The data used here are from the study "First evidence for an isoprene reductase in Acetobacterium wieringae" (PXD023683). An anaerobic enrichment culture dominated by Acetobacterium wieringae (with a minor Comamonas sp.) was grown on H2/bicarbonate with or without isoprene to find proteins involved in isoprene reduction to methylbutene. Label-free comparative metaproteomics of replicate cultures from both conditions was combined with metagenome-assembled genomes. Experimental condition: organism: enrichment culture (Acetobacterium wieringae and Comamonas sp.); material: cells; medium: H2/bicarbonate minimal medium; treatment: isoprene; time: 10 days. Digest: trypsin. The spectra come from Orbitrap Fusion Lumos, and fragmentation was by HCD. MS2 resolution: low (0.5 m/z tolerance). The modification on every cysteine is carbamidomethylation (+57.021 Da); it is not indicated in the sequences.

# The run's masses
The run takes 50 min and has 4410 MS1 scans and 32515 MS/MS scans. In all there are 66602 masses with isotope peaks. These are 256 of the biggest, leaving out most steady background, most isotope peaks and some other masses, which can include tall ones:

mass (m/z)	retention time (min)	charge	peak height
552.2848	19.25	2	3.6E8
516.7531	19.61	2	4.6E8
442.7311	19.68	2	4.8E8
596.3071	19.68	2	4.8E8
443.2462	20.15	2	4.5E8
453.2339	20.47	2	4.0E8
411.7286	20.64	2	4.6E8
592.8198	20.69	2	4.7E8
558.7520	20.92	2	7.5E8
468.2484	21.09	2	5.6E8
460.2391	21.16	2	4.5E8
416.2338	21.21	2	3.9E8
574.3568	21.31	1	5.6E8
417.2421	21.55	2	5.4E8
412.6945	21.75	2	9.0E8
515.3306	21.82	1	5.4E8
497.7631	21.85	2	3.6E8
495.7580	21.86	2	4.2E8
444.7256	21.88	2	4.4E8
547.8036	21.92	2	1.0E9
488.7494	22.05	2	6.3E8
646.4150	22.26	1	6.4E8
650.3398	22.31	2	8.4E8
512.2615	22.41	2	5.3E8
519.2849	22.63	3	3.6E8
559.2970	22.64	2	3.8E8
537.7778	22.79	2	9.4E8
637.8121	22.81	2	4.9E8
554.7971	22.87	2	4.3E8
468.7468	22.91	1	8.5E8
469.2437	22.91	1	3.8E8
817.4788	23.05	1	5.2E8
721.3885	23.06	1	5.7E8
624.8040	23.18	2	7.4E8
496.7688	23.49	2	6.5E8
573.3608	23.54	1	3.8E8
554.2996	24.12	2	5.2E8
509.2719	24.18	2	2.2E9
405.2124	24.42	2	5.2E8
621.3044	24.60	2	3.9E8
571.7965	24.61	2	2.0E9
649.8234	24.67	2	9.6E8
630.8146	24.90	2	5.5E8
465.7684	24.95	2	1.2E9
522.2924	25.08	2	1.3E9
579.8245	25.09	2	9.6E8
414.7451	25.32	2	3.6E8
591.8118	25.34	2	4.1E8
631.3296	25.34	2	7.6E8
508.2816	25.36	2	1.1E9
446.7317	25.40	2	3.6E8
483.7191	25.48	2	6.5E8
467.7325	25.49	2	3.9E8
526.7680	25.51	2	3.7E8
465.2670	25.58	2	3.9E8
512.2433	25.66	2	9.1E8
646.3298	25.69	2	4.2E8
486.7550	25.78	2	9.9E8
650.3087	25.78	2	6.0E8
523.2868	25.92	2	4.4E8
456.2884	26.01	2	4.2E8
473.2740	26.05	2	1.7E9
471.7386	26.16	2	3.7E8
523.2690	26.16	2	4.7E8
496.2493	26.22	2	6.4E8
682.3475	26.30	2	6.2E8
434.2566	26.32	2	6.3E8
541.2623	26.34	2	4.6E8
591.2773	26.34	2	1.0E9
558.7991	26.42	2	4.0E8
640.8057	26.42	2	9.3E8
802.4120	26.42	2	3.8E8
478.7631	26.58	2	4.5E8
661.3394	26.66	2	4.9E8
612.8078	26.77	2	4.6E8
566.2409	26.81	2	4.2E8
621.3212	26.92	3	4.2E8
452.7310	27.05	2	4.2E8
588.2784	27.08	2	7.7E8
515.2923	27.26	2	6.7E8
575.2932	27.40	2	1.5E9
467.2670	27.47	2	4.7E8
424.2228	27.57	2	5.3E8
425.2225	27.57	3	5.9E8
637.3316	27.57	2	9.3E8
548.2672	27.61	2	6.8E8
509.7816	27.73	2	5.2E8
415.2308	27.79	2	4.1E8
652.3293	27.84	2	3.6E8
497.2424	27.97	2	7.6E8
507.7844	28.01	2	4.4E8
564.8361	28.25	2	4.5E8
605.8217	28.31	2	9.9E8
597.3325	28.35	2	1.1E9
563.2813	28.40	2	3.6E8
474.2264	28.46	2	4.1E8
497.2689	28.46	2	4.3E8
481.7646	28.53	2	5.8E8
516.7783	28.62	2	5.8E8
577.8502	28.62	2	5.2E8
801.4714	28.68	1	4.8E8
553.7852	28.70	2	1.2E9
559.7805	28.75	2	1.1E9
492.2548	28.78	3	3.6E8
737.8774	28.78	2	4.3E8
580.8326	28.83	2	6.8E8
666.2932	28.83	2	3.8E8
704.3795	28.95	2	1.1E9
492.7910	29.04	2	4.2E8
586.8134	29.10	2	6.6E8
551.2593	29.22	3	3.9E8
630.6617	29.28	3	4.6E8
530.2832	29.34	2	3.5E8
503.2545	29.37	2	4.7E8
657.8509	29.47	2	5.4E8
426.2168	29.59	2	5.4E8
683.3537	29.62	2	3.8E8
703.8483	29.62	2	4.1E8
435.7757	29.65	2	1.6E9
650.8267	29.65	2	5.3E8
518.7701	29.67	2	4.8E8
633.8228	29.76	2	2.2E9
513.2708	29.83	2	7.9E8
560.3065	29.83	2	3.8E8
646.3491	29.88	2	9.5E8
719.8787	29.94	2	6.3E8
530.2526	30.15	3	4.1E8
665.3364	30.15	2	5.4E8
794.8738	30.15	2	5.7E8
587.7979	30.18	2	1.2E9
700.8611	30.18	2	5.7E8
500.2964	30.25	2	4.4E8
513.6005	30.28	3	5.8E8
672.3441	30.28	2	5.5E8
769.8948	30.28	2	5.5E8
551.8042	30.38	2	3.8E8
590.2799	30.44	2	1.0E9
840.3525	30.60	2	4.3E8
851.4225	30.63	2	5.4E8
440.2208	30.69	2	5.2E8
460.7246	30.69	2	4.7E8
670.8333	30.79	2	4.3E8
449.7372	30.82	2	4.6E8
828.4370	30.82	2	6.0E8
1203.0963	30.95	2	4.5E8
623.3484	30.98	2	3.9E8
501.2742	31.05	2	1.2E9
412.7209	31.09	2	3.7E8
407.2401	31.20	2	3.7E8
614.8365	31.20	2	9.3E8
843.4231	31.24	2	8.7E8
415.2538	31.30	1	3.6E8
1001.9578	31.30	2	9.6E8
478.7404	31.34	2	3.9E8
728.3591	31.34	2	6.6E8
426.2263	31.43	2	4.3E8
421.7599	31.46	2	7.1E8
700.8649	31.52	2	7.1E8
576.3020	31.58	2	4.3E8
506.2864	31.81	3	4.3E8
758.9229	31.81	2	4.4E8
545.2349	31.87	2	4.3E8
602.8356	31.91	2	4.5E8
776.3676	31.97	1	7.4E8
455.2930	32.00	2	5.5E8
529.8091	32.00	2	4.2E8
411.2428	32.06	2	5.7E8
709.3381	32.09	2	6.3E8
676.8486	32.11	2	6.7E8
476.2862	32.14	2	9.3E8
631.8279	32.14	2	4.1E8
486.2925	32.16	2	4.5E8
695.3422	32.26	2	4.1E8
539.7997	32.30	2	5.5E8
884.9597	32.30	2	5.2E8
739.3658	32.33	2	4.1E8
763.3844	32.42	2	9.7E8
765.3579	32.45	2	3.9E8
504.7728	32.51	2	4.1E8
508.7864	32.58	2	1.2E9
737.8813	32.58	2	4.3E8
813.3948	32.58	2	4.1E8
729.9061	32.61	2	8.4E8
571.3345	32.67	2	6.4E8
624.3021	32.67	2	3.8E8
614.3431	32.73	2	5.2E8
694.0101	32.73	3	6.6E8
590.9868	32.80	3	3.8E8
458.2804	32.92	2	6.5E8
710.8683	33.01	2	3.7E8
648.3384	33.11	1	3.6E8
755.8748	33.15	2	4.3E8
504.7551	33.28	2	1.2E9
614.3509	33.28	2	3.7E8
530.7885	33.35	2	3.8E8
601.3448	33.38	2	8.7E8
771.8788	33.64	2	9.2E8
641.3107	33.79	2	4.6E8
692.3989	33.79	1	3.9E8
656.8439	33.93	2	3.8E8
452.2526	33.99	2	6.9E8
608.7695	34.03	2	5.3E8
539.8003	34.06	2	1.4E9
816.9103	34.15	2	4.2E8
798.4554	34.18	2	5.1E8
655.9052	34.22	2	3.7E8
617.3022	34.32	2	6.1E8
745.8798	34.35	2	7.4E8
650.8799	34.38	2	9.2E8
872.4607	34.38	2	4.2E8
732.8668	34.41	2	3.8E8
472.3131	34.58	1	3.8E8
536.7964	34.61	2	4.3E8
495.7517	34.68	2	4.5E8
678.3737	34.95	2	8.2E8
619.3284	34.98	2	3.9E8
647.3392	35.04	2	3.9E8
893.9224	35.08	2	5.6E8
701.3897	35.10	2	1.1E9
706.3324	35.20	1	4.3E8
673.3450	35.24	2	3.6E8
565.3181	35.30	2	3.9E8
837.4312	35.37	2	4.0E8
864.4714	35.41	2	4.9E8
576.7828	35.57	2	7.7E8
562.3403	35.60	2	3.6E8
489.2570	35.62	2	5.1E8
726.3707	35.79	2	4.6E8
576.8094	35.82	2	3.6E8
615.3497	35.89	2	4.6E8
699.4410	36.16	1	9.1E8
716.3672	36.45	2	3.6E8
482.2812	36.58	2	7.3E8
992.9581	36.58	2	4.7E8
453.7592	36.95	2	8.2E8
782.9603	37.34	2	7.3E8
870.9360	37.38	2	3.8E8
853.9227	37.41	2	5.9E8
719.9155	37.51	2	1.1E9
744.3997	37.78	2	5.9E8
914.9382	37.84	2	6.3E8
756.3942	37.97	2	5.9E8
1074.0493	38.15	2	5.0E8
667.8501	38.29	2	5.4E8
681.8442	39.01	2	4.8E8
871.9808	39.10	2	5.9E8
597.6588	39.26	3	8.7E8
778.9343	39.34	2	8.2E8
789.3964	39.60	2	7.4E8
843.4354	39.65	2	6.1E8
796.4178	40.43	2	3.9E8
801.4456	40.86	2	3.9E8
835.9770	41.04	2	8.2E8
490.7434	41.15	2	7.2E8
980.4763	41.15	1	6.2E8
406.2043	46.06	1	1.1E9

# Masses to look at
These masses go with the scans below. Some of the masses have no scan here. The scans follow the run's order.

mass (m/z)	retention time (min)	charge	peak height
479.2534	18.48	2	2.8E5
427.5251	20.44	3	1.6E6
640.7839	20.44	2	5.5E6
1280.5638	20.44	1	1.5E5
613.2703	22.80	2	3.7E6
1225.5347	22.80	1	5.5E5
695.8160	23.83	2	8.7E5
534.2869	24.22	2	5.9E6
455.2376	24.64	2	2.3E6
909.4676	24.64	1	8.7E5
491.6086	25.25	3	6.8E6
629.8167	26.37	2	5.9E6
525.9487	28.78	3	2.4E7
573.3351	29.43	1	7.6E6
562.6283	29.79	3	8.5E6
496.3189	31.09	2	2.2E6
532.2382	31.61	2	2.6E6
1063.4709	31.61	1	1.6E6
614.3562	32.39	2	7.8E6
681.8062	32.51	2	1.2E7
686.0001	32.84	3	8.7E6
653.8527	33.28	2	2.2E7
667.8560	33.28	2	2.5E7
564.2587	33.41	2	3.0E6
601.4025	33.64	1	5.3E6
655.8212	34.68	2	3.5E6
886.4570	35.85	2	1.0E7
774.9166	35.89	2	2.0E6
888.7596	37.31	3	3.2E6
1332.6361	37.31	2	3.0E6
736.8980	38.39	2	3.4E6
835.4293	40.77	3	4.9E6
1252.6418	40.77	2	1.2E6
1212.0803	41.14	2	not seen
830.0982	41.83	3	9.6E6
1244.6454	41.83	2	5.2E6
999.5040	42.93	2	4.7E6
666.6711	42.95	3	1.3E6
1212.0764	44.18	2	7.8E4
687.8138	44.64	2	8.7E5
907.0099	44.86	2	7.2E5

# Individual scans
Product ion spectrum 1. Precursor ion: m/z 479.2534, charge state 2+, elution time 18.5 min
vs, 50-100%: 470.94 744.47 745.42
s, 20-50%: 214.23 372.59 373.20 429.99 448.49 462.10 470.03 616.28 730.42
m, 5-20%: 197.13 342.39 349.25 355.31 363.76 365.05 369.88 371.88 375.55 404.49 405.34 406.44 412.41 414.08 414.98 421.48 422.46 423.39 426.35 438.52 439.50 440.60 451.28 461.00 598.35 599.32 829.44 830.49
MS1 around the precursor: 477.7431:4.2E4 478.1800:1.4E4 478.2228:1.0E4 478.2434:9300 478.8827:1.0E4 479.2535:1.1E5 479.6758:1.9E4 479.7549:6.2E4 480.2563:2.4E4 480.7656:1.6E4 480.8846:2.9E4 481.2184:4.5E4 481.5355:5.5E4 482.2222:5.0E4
Top hit: VNPEQDKK
Estimated probability: 90%
What each peak is:
  197.13 b2-NH3
  214.23 b2
  429.99 y7^2
  470.03 prec-H2O^2
  744.47 y6
  745.42 y6 M+1

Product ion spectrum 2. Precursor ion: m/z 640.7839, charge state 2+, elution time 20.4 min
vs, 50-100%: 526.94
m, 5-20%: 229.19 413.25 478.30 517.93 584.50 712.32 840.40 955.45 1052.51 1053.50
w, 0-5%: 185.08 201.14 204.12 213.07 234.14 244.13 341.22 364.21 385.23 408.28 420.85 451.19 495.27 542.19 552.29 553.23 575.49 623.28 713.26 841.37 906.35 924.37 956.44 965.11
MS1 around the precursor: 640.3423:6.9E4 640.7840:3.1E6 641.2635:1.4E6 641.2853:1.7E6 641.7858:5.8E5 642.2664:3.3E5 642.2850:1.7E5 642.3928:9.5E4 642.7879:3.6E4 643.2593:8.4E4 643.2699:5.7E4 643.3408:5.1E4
Top hit: IDPDKCTSCGK
Estimated probability: 99%
What each peak is:
  201.14 a2
  204.12 y2
  229.19 b2
  364.21 y3
  413.25 a4
  420.85 y7^2
  451.19 y4
  478.30 y8^2
  517.93 y9-H2O^2
  526.94 y9^2
  584.50 y10^2
  712.32 y6
  713.26 y6 M+1
  840.40 y7
  841.37 y7 M+1
  955.45 y8
  956.44 y8 M+1
  1052.51 y9
  1053.50 y9 M+1

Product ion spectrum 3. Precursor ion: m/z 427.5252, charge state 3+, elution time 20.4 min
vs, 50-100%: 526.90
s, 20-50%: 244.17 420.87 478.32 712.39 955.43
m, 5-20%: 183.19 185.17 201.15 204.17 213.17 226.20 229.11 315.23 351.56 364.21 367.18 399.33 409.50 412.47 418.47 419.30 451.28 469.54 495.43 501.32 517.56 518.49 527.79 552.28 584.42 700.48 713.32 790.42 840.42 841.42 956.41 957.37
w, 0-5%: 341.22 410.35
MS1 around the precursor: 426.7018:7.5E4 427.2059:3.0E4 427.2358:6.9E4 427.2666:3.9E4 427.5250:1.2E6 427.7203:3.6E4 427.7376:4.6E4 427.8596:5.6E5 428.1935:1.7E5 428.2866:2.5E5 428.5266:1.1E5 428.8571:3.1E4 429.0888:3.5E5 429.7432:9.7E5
Same neutral mass as scan 2, at another charge and at about the same time. Shared peaks include scan 2's y4, y6, y7, y7^2, y8, y8^2, y9^2 and y10^2.
Top hit: IDPDKCTSCGK
Estimated probability: 99%
What each peak is:
  201.15 a2
  204.17 y2
  226.20 y4^2
  229.11 b2
  351.56 y9^3
  364.21 y3
  420.87 y7^2
  451.28 y4
  478.32 y8^2
  526.90 y9^2
  552.28 y5
  584.42 y10^2
  712.39 y6
  713.32 y6 M+1
  840.42 y7
  841.42 y7 M+1
  955.43 y8
  956.41 y8 M+1

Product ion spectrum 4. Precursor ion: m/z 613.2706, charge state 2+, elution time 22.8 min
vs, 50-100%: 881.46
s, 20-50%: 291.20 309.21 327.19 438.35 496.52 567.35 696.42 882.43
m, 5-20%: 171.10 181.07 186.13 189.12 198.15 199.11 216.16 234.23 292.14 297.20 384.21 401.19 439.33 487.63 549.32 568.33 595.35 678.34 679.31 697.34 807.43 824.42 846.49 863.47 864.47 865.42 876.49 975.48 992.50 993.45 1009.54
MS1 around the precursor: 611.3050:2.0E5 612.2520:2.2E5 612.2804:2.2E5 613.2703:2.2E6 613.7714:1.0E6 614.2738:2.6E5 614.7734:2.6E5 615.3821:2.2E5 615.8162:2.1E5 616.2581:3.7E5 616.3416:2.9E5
Top hit: ESQGQEEFGSK
Estimated probability: 99%
What each peak is:
  189.12 a2
  199.11 b2-H2O
  216.16 y2-H2O
  234.23 y2
  291.20 y3
  327.19 b3-H2O
  384.21 b4-H2O
  438.35 y4
  439.33 y4 M+1
  496.52 y9-H2O^2
  567.35 y5
  568.33 y5 M+1
  678.34 y6-H2O
  696.42 y6
  697.34 y6 M+1
  807.43 y7-NH3
  824.42 y7
  863.47 y8-H2O
  864.47 y8-NH3
  865.42 y8-NH3 M+1
  881.46 y8
  882.43 y8 M+1
  975.48 b9-NH3
  992.50 b9
  993.45 b9 M+1
  1009.54 y9

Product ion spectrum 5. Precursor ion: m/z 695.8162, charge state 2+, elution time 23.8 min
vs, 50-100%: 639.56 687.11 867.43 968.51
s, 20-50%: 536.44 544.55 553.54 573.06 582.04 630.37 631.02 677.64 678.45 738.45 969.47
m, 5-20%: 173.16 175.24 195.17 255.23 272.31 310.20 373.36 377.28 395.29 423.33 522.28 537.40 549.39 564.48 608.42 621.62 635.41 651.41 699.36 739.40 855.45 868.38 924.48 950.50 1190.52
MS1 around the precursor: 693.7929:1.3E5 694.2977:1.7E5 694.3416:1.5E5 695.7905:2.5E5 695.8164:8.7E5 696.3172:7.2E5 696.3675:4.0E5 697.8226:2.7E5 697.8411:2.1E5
Top hit: LN(+0.98)GHTESDYTPR
Estimated probability: 95%
What each peak is:
  175.24 y1
  255.23 y2-NH3
  272.31 y2
  373.36 y3
  395.29 a4
  423.33 b4
  536.44 y4
  537.40 y4 M+1
  553.54 y9^2
  582.04 y10^2
  630.37 y11-H2O^2
  635.41 b6-H2O
  639.56 y11^2
  651.41 y5
  687.11 prec-H2O^2
  738.45 y6
  739.40 y6 M+1
  855.45 b8
  867.43 y7
  868.38 y7 M+1
  950.50 y8-H2O
  968.51 y8
  969.47 y8 M+1

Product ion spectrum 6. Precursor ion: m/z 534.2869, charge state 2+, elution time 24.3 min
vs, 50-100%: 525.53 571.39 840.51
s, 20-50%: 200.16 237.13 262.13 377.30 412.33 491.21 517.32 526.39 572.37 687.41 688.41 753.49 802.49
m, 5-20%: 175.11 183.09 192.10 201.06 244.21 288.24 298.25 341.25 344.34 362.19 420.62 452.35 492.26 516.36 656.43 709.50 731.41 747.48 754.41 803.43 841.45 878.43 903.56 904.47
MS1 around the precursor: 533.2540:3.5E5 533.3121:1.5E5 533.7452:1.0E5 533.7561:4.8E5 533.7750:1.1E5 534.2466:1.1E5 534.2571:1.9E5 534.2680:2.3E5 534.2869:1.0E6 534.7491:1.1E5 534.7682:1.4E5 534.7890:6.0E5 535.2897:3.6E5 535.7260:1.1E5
Top hit: QVSPMIAHGK
Estimated probability: 99%
What each peak is:
  200.16 a2
  298.25 b3-NH3
  341.25 y3
  377.30 y7^2
  412.33 y4 or b4
  656.43 y6 or b6
  709.50 b7-H2O
  753.49 y7
  754.41 y7 M+1
  840.51 y8
  841.45 y8 M+1
  903.56 b9-H2O

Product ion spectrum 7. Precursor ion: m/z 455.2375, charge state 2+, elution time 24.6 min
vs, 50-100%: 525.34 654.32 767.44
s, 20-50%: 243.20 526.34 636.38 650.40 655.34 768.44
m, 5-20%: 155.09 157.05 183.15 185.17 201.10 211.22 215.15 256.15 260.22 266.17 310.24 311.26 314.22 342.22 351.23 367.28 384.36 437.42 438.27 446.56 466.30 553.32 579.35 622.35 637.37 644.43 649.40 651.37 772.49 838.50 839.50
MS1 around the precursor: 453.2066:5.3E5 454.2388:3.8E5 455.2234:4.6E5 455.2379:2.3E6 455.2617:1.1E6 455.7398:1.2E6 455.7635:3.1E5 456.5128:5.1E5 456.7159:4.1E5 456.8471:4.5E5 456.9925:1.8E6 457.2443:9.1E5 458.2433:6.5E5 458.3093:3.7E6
Top hit: AALEASGYK
Estimated probability: 99%
What each peak is:
  256.15 b3
  310.24 y2
  367.28 y3
  384.36 y7^2
  438.27 b5-H2O
  446.56 prec-H2O^2
  525.34 y5
  526.34 y5 M+1
  636.38 y6-H2O
  654.32 y6
  655.34 y6 M+1
  767.44 y7
  768.44 y7 M+1
  838.50 y8
  839.50 y8 M+1

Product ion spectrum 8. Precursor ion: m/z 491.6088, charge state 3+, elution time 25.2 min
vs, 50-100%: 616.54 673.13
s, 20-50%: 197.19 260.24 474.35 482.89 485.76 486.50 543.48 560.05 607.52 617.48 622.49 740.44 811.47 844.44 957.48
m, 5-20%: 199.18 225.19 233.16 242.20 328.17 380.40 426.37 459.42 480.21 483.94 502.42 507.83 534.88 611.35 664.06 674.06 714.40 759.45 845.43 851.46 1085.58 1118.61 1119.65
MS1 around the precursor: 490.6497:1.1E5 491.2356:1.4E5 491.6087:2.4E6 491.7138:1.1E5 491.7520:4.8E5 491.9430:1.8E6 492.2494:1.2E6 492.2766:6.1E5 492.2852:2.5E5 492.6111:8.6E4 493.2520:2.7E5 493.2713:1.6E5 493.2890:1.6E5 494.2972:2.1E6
Top hit: KILDEDHYALKK
Estimated probability: 98%
What each peak is:
  225.19 b2-NH3
  242.20 b2
  380.40 y6^2
  426.37 b7^2
  459.42 y4
  485.76 prec-H2O^3
  502.42 y8^2
  507.83 b8^2
  543.48 b9^2
  560.05 y9^2
  607.52 y10-H2O^2
  616.54 y10^2
  622.49 y5
  664.06 b11^2 or y11-H2O^2
  673.13 y11^2
  714.40 b6
  759.45 y6
  851.46 b7
  1085.58 b9
  1118.61 y9
  1119.65 y9 M+1

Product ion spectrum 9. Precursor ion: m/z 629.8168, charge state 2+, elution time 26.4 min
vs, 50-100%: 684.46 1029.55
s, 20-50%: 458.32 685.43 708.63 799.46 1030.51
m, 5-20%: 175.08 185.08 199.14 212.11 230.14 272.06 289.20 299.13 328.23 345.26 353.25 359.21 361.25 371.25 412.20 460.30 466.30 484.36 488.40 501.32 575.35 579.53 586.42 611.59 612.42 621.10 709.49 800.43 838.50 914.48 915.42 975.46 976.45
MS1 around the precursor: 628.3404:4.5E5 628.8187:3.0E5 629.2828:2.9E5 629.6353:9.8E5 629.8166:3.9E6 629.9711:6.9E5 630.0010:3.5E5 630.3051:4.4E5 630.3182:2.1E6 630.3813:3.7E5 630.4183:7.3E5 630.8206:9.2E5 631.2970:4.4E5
Top hit: TKDDDPVELAR
Estimated probability: 99%
What each peak is:
  175.08 y1
  212.11 b2-H2O
  230.14 b2
  328.23 b3-NH3
  345.26 b3
  359.21 y3
  460.30 b4
  488.40 y4
  575.35 b5
  579.53 y10^2
  621.10 prec-H2O^2
  684.46 y6
  685.43 y6 M+1
  799.46 y7
  800.43 y7 M+1
  914.48 y8
  915.42 y8 M+1
  1029.55 y9
  1030.51 y9 M+1

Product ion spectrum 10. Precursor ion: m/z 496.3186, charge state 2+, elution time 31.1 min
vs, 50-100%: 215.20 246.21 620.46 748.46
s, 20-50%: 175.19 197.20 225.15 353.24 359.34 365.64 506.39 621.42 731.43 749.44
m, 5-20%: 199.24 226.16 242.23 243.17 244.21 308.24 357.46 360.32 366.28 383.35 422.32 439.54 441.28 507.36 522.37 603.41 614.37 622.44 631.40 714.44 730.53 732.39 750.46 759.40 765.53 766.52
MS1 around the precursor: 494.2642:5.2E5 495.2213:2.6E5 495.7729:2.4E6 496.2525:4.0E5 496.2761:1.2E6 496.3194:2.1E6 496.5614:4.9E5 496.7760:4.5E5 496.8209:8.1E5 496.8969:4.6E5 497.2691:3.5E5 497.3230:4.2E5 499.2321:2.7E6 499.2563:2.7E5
Top hit: LLTLHGIPK
Estimated probability: 95%
What each peak is:
  199.24 a2
  244.21 y2
  357.46 y3
  383.35 y7^2
  441.28 b4
  730.53 b7-H2O
  748.46 b7
  749.44 b7 M+1
  765.53 y7
  766.52 y7 M+1

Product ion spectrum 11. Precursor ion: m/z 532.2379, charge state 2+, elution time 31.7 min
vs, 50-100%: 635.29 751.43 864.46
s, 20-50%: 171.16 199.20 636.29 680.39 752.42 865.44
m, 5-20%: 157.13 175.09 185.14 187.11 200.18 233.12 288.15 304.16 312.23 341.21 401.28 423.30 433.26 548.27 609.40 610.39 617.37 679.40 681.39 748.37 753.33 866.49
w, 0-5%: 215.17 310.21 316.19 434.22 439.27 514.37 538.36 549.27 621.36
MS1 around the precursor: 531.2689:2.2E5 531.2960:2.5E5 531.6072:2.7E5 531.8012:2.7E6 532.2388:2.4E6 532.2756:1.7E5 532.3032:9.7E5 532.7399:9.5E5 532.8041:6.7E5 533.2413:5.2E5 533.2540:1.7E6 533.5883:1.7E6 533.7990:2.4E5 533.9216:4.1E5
Top hit: (-17.03)-QGFISDEER
Estimated probability: 99%
What each peak is:
  157.13 y1-H2O
  175.09 y1
  288.15 a3
  304.16 y2
  316.19 b3
  401.28 a4
  433.26 y3
  434.22 y3 M+1
  439.27 y7-H2O^2
  548.27 y4
  549.27 y4 M+1
  617.37 y5-H2O
  635.29 y5
  636.29 y5 M+1
  748.37 y6

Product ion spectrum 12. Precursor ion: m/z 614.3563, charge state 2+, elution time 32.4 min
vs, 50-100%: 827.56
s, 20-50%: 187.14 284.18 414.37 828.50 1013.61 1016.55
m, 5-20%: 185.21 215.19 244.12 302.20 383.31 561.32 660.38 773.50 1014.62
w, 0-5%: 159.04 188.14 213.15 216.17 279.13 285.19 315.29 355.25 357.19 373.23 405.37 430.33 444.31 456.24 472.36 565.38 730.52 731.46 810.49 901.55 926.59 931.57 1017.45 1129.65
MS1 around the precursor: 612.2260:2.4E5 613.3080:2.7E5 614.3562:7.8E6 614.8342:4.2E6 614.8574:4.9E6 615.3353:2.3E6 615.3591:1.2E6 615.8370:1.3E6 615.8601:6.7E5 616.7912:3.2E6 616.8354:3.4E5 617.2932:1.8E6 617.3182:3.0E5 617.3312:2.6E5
Top hit: TISVPGTNAVIR
Estimated probability: 90%
What each peak is:
  187.14 a2
  215.19 b2
  284.18 b3-H2O
  302.20 b3
  373.23 a4
  383.31 b4-H2O
  405.37 y8-H2O^2
  414.37 y8^2
  730.52 y7
  810.49 y8-NH3
  827.56 y8
  828.50 y8 M+1
  926.59 y9
  1013.61 y10
  1014.62 y10 M+1

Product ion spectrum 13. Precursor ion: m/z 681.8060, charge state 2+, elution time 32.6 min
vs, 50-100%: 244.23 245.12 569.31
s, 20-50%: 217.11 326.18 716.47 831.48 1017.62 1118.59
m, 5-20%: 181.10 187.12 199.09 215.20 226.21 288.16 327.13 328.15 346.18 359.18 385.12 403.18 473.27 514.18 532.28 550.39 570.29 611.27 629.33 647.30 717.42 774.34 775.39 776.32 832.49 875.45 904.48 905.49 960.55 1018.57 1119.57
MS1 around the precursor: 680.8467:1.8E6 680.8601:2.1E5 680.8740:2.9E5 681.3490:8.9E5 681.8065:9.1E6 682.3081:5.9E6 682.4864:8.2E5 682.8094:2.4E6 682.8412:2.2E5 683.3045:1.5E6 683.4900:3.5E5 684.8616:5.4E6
Top hit: DETGEDFPLDPK
Estimated probability: 99%
What each peak is:
  217.11 a2
  226.21 y2-H2O
  244.23 y2
  328.15 b3-H2O
  346.18 b3
  359.18 y3
  385.12 b4-H2O
  403.18 b4
  514.18 b5-H2O
  532.28 b5
  569.31 y5
  570.29 y5 M+1
  629.33 b6-H2O
  647.30 b6
  716.47 y6
  717.42 y6 M+1
  776.32 b7-H2O
  831.48 y7
  832.49 y7 M+1
  960.55 y8
  1017.62 y9
  1018.57 y9 M+1
  1118.59 y10

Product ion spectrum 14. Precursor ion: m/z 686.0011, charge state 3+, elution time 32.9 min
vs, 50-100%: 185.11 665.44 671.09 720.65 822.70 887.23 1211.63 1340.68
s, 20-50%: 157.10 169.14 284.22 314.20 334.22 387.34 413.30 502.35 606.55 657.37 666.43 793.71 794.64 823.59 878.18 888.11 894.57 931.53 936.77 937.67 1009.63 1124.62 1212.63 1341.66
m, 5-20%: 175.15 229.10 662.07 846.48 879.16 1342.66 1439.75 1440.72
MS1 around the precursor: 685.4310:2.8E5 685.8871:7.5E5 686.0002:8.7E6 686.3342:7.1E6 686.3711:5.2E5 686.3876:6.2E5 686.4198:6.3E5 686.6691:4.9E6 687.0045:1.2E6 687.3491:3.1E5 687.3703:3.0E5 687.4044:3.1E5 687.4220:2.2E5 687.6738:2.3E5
Top hit: SPVEGFVESDDTKYDVIR
Estimated probability: 99%
What each peak is:
  157.10 a2 or y1-H2O
  175.15 y1
  185.11 b2
  284.22 b3
  387.34 y3
  413.30 b4
  502.35 y4
  606.55 y10^2
  657.37 y17^3
  662.07 y11-H2O^2
  665.44 y5
  666.43 y5 M+1
  671.09 y11^2
  720.65 y12^2
  793.71 y6 or y13^2
  822.70 y14^2
  887.23 y15^2
  894.57 y7
  936.77 y16^2
  1009.63 y8
  1124.62 y9
  1211.63 y10
  1212.63 y10 M+1
  1340.68 y11
  1341.66 y11 M+1
  1439.75 y12
  1440.72 y12 M+1

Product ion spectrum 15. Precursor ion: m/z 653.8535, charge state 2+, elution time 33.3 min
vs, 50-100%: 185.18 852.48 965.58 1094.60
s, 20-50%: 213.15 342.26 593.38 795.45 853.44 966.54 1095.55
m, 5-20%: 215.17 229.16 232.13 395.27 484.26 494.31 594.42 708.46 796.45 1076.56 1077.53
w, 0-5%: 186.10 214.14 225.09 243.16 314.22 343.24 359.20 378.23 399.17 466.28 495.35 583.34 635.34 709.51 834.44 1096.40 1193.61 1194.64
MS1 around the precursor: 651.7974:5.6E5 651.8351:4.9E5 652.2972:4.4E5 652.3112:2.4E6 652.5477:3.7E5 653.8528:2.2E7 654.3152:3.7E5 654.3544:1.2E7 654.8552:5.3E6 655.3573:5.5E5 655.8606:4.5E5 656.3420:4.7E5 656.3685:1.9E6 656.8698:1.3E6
Top hit: LVELGSDVVYGR
Estimated probability: 99%
What each peak is:
  185.18 a2
  213.15 b2
  215.17 y2-NH3
  232.13 y2
  314.22 a3
  342.26 b3
  378.23 y3-NH3
  395.27 y3
  484.26 a5
  494.31 y4 or b5-H2O
  593.38 y5
  594.42 y5 M+1
  708.46 y6
  709.51 y6 M+1
  795.45 y7
  796.45 y7 M+1
  834.44 y8-H2O
  852.48 y8
  853.44 y8 M+1
  965.58 y9
  966.54 y9 M+1
  1076.56 y10-H2O
  1094.60 y10
  1095.55 y10 M+1
  1193.61 y11
  1194.64 y11 M+1

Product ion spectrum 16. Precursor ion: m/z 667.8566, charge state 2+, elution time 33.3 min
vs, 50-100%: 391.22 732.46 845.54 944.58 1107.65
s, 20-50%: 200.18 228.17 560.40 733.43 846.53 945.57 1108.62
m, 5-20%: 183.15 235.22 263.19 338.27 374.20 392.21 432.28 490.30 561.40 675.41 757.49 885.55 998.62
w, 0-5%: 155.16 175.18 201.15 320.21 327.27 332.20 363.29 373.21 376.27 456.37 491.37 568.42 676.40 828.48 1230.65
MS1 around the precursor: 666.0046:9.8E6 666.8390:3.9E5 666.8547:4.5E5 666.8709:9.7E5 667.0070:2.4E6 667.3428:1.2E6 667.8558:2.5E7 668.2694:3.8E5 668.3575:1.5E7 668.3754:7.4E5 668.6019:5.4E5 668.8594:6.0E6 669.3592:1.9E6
Top hit: NLYVLGDGAGVTR
Estimated probability: 99%
What each peak is:
  175.18 y1
  200.18 a2
  228.17 b2
  338.27 y7^2
  363.29 a3
  373.21 b3-H2O
  374.20 b3-NH3
  391.22 b3
  392.21 b3 M+1
  432.28 y4
  490.30 b4
  491.37 b4 M+1
  560.40 y6
  561.40 y6 M+1
  675.41 y7
  676.40 y7 M+1
  732.46 y8
  733.43 y8 M+1
  757.49 b7-H2O
  828.48 y9-NH3
  845.54 y9
  846.53 y9 M+1
  885.55 b9-H2O
  944.58 y10
  945.57 y10 M+1
  1107.65 y11
  1108.62 y11 M+1

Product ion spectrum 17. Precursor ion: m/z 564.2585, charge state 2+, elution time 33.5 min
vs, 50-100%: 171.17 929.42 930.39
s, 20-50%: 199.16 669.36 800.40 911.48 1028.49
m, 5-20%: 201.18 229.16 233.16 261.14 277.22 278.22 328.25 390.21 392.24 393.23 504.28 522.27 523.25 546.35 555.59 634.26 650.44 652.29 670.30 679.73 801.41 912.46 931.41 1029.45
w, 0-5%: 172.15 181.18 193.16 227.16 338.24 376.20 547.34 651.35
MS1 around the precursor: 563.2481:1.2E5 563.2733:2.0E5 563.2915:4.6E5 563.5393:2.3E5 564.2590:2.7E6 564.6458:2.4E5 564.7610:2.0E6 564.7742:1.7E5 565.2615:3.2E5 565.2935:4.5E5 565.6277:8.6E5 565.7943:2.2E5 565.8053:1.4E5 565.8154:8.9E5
Top hit: VVEMFEDMK
Estimated probability: 99%
What each peak is:
  171.17 a2
  181.18 b2-H2O
  199.16 b2
  261.14 y2-NH3
  278.22 y2
  328.25 b3
  376.20 y3-NH3
  393.23 y3
  504.28 y4-H2O
  522.27 y4
  652.29 y5-NH3
  669.36 y5
  670.30 y5 M+1
  800.40 y6
  801.41 y6 M+1
  911.48 y7-H2O
  912.46 y7-H2O M+1
  929.42 y7
  930.39 y7 M+1
  1028.49 y8
  1029.45 y8 M+1

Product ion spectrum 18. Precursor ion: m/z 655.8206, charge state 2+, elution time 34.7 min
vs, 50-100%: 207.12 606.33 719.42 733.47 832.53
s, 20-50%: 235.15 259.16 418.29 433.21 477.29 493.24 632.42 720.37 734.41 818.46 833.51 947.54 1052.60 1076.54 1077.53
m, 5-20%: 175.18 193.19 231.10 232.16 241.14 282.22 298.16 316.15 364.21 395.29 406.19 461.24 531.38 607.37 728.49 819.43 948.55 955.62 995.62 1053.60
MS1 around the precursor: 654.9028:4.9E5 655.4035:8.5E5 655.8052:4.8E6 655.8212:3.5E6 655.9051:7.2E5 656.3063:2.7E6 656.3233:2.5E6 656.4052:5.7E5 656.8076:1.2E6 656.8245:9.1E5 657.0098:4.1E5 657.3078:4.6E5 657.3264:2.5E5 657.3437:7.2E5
Top hit: EEGYVTTIWGR
Estimated probability: 99%
What each peak is:
  175.18 y1
  231.10 a2
  232.16 y2
  241.14 b2-H2O
  259.16 b2
  298.16 b3-H2O
  316.15 b3
  418.29 y3
  461.24 b4-H2O
  531.38 y4
  632.42 y5
  733.47 y6
  734.41 y6 M+1
  832.53 y7
  833.51 y7 M+1
  995.62 y8
  1052.60 y9
  1053.60 y9 M+1

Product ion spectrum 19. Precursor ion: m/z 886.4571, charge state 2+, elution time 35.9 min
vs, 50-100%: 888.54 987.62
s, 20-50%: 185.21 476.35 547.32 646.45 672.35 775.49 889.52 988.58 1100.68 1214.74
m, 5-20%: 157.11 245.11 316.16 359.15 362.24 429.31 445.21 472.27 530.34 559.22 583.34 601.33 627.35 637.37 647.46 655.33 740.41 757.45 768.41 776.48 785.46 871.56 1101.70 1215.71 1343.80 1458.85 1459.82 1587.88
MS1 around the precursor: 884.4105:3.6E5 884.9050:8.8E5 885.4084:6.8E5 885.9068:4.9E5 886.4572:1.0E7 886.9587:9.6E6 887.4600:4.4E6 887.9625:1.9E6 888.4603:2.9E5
Top hit: IAEDENLVLEVANSQK
Estimated probability: 99%
What each peak is:
  157.11 a2
  185.21 b2
  362.24 y3
  429.31 b4
  476.35 y4
  530.34 a5 or y5-NH3
  547.32 y5
  646.45 y6
  647.46 y6 M+1
  655.33 b6-NH3
  672.35 b6
  757.45 a7 or y7-H2O
  768.41 b7-NH3
  775.49 y7
  776.48 y7 M+1
  785.46 b7
  871.56 y8-NH3
  888.54 y8
  889.52 y8 M+1
  987.62 y9
  988.58 y9 M+1
  1100.68 y10
  1101.70 y10 M+1
  1214.74 y11
  1215.71 y11 M+1
  1343.80 y12
  1458.85 y13
  1459.82 y13 M+1
  1587.88 y14

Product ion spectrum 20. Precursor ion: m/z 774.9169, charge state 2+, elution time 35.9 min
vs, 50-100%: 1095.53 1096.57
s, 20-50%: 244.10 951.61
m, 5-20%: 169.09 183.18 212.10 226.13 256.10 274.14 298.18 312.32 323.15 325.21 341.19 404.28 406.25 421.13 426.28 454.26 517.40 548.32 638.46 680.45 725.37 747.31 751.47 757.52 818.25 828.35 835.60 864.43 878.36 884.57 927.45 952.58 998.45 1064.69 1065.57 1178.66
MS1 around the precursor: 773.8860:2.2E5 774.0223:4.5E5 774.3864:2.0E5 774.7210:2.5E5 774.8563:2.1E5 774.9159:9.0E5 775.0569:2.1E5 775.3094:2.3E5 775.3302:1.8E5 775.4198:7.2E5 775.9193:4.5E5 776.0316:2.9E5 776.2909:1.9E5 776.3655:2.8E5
Top hit: ASDPNISLAYIGVTK
Estimated probability: 99%
What each peak is:
  256.10 b3-H2O
  274.14 b3
  404.28 y4
  517.40 y5
  638.46 y12^2
  680.45 y6
  751.47 y7
  864.43 y8
  951.61 y9
  952.58 y9 M+1
  1064.69 y10
  1178.66 y11

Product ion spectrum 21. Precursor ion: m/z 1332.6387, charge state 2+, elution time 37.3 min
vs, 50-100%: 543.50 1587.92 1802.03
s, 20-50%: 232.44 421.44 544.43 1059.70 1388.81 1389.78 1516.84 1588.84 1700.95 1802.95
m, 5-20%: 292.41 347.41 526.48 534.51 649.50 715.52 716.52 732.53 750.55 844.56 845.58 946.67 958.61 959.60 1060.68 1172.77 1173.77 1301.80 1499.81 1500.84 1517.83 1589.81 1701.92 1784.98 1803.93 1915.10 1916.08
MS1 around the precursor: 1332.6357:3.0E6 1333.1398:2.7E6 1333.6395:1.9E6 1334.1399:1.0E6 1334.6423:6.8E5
Top hit: YQEIDTITLAQSELTNEGDPVDGR
Estimated probability: 99%
What each peak is:
  232.44 y2
  292.41 b2
  347.41 y3
  421.44 b3
  526.48 y5-NH3
  534.51 b4
  543.50 y5
  544.43 y5 M+1
  649.50 b5
  715.52 y7
  716.52 y7 M+1
  732.53 b6-H2O
  750.55 b6
  844.56 y8
  845.58 b7-H2O
  946.67 b8-H2O
  958.61 y9
  959.60 y9 M+1
  1059.70 y10 or b9-H2O
  1172.77 y11
  1173.77 y11 M+1
  1301.80 y12
  1388.81 y13
  1389.78 y13 M+1
  1499.81 y14-NH3
  1500.84 y14-NH3 M+1
  1516.84 y14
  1517.83 y14 M+1
  1587.92 y15
  1588.84 y15 M+1
  1700.95 y16
  1701.92 y16 M+1
  1784.98 y17-NH3
  1802.03 y17
  1802.95 y17 M+1
  1915.10 y18
  1916.08 y18 M+1

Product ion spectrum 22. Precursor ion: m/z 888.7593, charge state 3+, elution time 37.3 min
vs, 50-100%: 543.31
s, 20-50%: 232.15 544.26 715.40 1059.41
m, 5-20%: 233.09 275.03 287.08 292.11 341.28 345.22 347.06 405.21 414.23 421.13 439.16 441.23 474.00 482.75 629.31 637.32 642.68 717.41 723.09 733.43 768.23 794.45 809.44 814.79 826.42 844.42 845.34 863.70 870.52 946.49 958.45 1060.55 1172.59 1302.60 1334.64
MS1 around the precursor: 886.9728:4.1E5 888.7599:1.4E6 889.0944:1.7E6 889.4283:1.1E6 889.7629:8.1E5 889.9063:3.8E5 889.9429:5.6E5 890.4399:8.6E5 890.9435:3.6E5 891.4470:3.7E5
The same neutral mass as scan 21, in a different charge state and at about the same time. The peaks in common include scan 21's b3, y2, y3, y5, y7, y8, y9 and y11.
Top hit: YQEIDTITLAQSELTNEGDPVDGR
Estimated probability: 99%
What each peak is:
  232.15 y2
  275.03 b2-NH3
  292.11 b2
  347.06 y3
  421.13 b3
  482.75 b8^2
  543.31 y5
  544.26 y5 M+1
  715.40 y7
  794.45 y15^2 or b14-H2O^2
  826.42 y8-H2O
  844.42 y8
  946.49 b8-H2O
  958.45 y9
  1059.41 y10
  1172.59 y11

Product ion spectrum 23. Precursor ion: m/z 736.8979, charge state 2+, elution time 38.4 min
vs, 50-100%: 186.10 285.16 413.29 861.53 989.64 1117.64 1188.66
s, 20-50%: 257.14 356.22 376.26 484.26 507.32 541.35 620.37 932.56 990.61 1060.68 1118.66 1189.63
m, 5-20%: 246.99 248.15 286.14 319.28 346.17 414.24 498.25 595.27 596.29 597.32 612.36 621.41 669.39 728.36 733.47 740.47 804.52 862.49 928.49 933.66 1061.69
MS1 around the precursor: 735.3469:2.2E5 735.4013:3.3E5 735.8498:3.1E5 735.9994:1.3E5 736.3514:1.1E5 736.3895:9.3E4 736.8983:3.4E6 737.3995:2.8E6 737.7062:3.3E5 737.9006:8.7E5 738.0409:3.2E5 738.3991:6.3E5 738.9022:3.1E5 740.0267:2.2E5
Top hit: (+43.01)-AAVAGAGAGAIIMGATK
Estimated probability: 90%
What each peak is:
  186.10 b2
  257.14 a3
  285.16 b3
  319.28 y3
  356.22 b4
  376.26 y4
  413.29 b5
  414.24 b5 M+1
  484.26 b6
  507.32 y5
  541.35 b7
  612.36 b8
  620.37 y6
  621.41 y6 M+1
  669.39 b9
  733.47 y7
  740.47 b10
  804.52 y8
  861.53 y9
  862.49 y9 M+1
  932.56 y10
  933.66 y10 M+1
  989.64 y11
  990.61 y11 M+1
  1060.68 y12
  1061.69 y12 M+1
  1117.64 y13
  1118.66 y13 M+1
  1188.66 y14
  1189.63 y14 M+1

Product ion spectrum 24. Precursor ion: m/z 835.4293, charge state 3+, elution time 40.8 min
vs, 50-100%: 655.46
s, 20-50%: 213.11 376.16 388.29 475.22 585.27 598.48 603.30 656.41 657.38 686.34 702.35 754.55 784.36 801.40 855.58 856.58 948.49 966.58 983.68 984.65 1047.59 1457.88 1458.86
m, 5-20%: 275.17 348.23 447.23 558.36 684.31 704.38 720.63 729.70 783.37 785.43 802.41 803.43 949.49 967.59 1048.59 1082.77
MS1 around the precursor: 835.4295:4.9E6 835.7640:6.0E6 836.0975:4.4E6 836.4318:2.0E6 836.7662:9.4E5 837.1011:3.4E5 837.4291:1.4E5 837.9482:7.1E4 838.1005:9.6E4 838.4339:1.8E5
Top hit: EM(+15.99)NPDVVFVPDYVQTVGPILQK
Estimated probability: 99%
What each peak is:
  275.17 y2
  388.29 y3
  585.27 b5-H2O
  598.48 y5
  603.30 b5
  655.46 y6
  656.41 y6 M+1
  684.31 b6-H2O
  702.35 b6
  720.63 y13-H2O^2
  729.70 y13^2
  754.55 y7
  783.37 b7-H2O
  784.36 b7-NH3
  801.40 b7
  802.41 b7 M+1
  855.58 y8
  856.58 y8 M+1
  948.49 b8
  949.49 b8 M+1
  966.58 y9-NH3
  967.59 y9-NH3 M+1
  983.68 y9
  984.65 y9 M+1
  1047.59 b9
  1048.59 b9 M+1
  1082.77 y10
  1457.88 y13
  1458.86 y13 M+1

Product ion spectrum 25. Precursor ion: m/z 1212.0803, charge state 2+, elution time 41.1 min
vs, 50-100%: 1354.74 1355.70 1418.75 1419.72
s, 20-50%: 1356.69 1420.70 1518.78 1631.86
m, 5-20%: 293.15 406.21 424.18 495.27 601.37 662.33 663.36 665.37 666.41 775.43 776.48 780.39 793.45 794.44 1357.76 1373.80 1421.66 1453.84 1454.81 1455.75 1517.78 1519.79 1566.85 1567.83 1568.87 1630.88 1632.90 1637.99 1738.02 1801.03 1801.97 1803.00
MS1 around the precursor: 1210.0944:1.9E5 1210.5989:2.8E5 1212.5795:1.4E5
Top hit: EYMAQGLLVPDDLVVDM(+15.99)VEDR
Estimated probability: 90%
What each peak is:
  293.15 b2
  406.21 b3-H2O
  424.18 b3
  495.27 b4
  662.33 b6-H2O
  665.37 y5
  775.43 b7-H2O
  776.48 b7-NH3
  780.39 y6
  793.45 b7
  1418.75 y12
  1517.78 y13
  1630.88 y14
  1801.03 y16

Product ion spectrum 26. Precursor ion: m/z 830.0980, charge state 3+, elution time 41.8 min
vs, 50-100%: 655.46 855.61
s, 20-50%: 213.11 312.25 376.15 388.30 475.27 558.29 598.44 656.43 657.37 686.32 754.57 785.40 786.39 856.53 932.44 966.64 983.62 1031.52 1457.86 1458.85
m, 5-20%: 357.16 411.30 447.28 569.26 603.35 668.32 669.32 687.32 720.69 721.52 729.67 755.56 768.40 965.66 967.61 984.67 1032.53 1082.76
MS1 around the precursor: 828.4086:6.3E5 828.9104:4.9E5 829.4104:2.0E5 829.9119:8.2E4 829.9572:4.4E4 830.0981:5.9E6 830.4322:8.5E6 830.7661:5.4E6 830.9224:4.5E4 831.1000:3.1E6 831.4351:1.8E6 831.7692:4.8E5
Relative to scan 24, this peptide measures about 15.99 Da lighter. Recurring here: scan 24's y5, y6, y7, y8, y9, y10, y13 and y13^2. Moved by the same mass: scan 24's b6 to 686.32, b7 to 785.40, b8 to 932.44, b9 to 1031.52.
Top hit: EMNPDVVFVPDYVQTVGPILQK
Estimated probability: 99%
What each peak is:
  357.16 b3-H2O
  388.30 y3
  569.26 b5-H2O
  598.44 y5
  655.46 y6
  656.43 y6 M+1
  668.32 b6-H2O
  669.32 b6-NH3
  686.32 b6
  687.32 b6 M+1
  729.67 y13^2
  754.57 y7
  755.56 y7 M+1
  768.40 b7-NH3
  785.40 b7
  786.39 b7 M+1
  855.61 y8
  856.53 y8 M+1
  932.44 b8
  965.66 y9-H2O
  966.64 y9-NH3
  967.61 y9-NH3 M+1
  983.62 y9
  984.67 y9 M+1
  1031.52 b9
  1032.53 b9 M+1
  1082.76 y10
  1457.86 y13
  1458.85 y13 M+1

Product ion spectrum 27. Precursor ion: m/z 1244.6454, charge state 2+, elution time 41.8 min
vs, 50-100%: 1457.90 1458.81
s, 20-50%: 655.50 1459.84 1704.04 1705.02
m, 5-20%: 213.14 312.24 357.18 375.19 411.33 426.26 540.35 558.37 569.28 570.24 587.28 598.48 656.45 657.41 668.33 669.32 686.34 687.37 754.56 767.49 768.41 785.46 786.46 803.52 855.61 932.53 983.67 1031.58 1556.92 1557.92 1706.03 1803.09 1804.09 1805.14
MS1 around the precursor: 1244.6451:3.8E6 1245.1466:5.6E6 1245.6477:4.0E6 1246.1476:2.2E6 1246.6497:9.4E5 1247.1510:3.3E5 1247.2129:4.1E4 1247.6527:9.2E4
The same neutral mass as scan 26, in a different charge state and at about the same time. The peaks in common include that scan's b8, b9, y5, y6, y7, y8, y9 and y13.
Top hit: EMNPDVVFVPDYVQTVGPILQK
Estimated probability: 99%
What each peak is:
  357.18 b3-H2O
  375.19 b3
  569.28 b5-H2O
  587.28 b5
  598.48 y5
  655.50 y6
  656.45 y6 M+1
  668.33 b6-H2O
  669.32 b6-NH3
  686.34 b6
  687.37 b6 M+1
  754.56 y7
  767.49 b7-H2O
  768.41 b7-NH3
  785.46 b7
  786.46 b7 M+1
  855.61 y8
  932.53 b8
  983.67 y9
  1031.58 b9
  1457.90 y13
  1458.81 y13 M+1
  1556.92 y14
  1557.92 y14 M+1
  1704.04 y15
  1705.02 y15 M+1
  1803.09 y16
  1804.09 y16 M+1

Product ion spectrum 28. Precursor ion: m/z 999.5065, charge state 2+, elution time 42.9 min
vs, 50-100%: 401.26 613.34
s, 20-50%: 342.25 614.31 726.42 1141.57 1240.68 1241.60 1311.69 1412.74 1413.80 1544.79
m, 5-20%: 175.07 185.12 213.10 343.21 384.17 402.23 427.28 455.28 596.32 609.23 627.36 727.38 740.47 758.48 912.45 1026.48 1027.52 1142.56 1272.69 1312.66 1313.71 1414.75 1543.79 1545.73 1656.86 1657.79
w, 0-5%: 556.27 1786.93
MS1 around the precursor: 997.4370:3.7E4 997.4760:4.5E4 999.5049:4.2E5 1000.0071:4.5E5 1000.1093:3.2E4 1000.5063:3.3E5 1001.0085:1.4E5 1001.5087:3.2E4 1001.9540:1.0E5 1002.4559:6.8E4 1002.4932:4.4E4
Top hit: IVELMTAVDNWIPDPER
Estimated probability: 99%
What each peak is:
  175.07 y1
  185.12 a2
  213.10 b2
  342.25 b3
  384.17 y3-NH3
  401.26 y3
  402.23 y3 M+1
  427.28 a4
  455.28 b4
  596.32 y5-NH3
  613.34 y5
  614.31 y5 M+1
  726.42 y6
  727.38 y6 M+1
  740.47 b7-H2O
  758.48 b7
  912.45 y7
  1026.48 y8
  1027.52 y8 M+1
  1141.57 y9
  1142.56 y9 M+1
  1240.68 y10
  1241.60 y10 M+1
  1272.69 b11
  1311.69 y11
  1312.66 y11 M+1
  1412.74 y12
  1413.80 y12 M+1
  1543.79 y13
  1544.79 y13 M+1
  1656.86 y14
  1657.79 y14 M+1

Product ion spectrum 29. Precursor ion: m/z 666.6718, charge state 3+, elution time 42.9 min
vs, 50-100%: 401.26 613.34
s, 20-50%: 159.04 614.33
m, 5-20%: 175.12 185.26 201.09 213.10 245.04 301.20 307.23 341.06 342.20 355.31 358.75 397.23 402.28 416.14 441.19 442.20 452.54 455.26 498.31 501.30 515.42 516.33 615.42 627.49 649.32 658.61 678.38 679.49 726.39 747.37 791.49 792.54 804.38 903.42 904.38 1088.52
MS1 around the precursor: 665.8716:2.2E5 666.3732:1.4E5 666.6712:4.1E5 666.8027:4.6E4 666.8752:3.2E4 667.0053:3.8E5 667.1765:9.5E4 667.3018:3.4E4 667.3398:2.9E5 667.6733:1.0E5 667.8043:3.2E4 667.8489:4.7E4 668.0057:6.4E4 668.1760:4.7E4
The same neutral mass as scan 28, at another charge and at about the same time. Shared peaks include that scan's b2, b3, b4, y1, y3, y5 and y6.
Top hit: IVELMTAVDNWIPDPER
Estimated probability: 99%
What each peak is:
  159.04 imm(W)
  175.12 y1
  185.26 a2
  201.09 y3^2
  213.10 b2
  307.23 y5^2
  342.20 b3
  401.26 y3
  402.28 y3 M+1
  455.26 b4
  498.31 y4-H2O
  516.33 y4
  613.34 y5
  614.33 y5 M+1
  726.39 y6
  903.42 b16-H2O^2

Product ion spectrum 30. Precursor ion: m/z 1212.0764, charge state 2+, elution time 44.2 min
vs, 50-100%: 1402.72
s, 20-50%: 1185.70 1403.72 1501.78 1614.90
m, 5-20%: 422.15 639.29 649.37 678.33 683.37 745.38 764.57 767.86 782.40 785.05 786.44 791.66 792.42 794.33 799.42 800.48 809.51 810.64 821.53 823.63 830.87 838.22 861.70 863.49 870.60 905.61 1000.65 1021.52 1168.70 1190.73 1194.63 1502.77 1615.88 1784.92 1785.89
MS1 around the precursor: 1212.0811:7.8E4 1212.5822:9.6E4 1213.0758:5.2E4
Top hit: EYM(+15.99)AQGLLVPDDLVVDMVEDR
Estimated probability: 90%
What each peak is:
  422.15 b3-H2O
  639.29 b5
  649.37 y5
  678.33 b6-H2O
  764.57 y6
  792.42 b7-NH3
  809.51 b7
  863.49 y7
  905.61 b8-NH3
  1021.52 b9
  1190.73 y10
  1402.72 y12
  1403.72 y12 M+1
  1501.78 y13
  1502.77 y13 M+1
  1614.90 y14
  1615.88 y14 M+1
  1784.92 y16
  1785.89 y16 M+1

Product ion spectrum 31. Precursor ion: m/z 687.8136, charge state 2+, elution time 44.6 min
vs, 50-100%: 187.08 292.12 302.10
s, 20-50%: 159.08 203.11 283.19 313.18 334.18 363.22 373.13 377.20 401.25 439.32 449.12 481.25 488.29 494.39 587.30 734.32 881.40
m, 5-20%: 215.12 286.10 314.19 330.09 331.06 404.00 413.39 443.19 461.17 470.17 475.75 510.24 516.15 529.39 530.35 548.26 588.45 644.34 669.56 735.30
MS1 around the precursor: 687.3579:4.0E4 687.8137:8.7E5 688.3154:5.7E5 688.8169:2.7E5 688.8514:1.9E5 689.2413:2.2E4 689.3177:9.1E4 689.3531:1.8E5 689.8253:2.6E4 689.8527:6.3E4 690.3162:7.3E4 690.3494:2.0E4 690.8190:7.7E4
Top hit: DADVDAFFYQAL
Estimated probability: 99%
What each peak is:
  159.08 a2
  187.08 b2
  203.11 y2
  302.10 b3
  313.18 y3-H2O
  373.13 a4
  401.25 b4
  488.29 a5
  494.39 y4
  516.15 b5
  587.30 b6
  588.45 b6 M+1
  734.32 b7
  735.30 b7 M+1
  881.40 b8

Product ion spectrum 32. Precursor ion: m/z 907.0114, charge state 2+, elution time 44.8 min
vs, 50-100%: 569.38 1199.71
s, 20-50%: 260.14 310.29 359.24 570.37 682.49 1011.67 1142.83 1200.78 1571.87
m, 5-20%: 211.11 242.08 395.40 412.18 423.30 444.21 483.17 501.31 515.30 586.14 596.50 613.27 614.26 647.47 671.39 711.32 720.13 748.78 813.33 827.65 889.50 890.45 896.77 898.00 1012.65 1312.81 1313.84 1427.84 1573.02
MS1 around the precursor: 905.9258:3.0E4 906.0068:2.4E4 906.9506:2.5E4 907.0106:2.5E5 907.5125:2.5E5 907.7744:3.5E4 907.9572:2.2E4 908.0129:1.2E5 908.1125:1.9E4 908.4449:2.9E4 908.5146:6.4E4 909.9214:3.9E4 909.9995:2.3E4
Top hit: AAVGSDLGMDTLLPLVLK
Estimated probability: 99%
What each peak is:
  242.08 b3
  260.14 y2
  359.24 y3
  483.17 b6-H2O
  501.31 b6
  569.38 y5
  570.37 y5 M+1
  671.39 b8
  682.49 y6
  896.77 y8
  898.00 prec-H2O^2
  1011.67 y9
  1012.65 y9 M+1
  1142.83 y10
  1199.71 y11
  1200.78 y11 M+1
  1312.81 y12
  1313.84 y12 M+1
  1427.84 y13
  1571.87 y15
  1573.02 y15 M+1

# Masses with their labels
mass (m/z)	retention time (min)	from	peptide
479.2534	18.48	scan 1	VNPEQDKK
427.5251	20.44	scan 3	IDPDKCTSCGK
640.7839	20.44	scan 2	IDPDKCTSCGK
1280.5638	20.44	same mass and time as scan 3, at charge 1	IDPDKCTSCGK
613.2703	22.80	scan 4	ESQGQEEFGSK
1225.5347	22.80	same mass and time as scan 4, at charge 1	ESQGQEEFGSK
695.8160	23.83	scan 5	LN(+0.98)GHTESDYTPR
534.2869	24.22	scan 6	QVSPMIAHGK
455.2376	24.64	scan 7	AALEASGYK
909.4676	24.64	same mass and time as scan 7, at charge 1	AALEASGYK
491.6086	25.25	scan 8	KILDEDHYALKK
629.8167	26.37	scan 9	TKDDDPVELAR
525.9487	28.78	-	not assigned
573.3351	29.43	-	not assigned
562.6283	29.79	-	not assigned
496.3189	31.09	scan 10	LLTLHGIPK
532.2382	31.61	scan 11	(-17.03)-QGFISDEER
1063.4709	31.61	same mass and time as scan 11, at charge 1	(-17.03)-QGFISDEER
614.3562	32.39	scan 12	TISVPGTNAVIR
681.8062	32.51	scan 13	DETGEDFPLDPK
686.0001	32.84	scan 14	SPVEGFVESDDTKYDVIR
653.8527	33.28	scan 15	LVELGSDVVYGR
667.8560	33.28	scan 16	NLYVLGDGAGVTR
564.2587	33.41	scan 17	VVEMFEDMK
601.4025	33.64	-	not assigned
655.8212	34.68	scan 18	EEGYVTTIWGR
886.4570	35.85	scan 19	IAEDENLVLEVANSQK
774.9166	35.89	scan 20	ASDPNISLAYIGVTK
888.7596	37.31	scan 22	YQEIDTITLAQSELTNEGDPVDGR
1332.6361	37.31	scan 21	YQEIDTITLAQSELTNEGDPVDGR
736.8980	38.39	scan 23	(+43.01)-AAVAGAGAGAIIMGATK
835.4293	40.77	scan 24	EM(+15.99)NPDVVFVPDYVQTVGPILQK
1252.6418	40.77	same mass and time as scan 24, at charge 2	EM(+15.99)NPDVVFVPDYVQTVGPILQK
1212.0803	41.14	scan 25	EYMAQGLLVPDDLVVDM(+15.99)VEDR
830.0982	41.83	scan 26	EMNPDVVFVPDYVQTVGPILQK
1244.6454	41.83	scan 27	EMNPDVVFVPDYVQTVGPILQK
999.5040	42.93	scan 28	IVELMTAVDNWIPDPER
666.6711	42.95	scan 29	IVELMTAVDNWIPDPER
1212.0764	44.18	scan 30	EYM(+15.99)AQGLLVPDDLVVDMVEDR
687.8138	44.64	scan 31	DADVDAFFYQAL
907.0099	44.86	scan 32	AAVGSDLGMDTLLPLVLK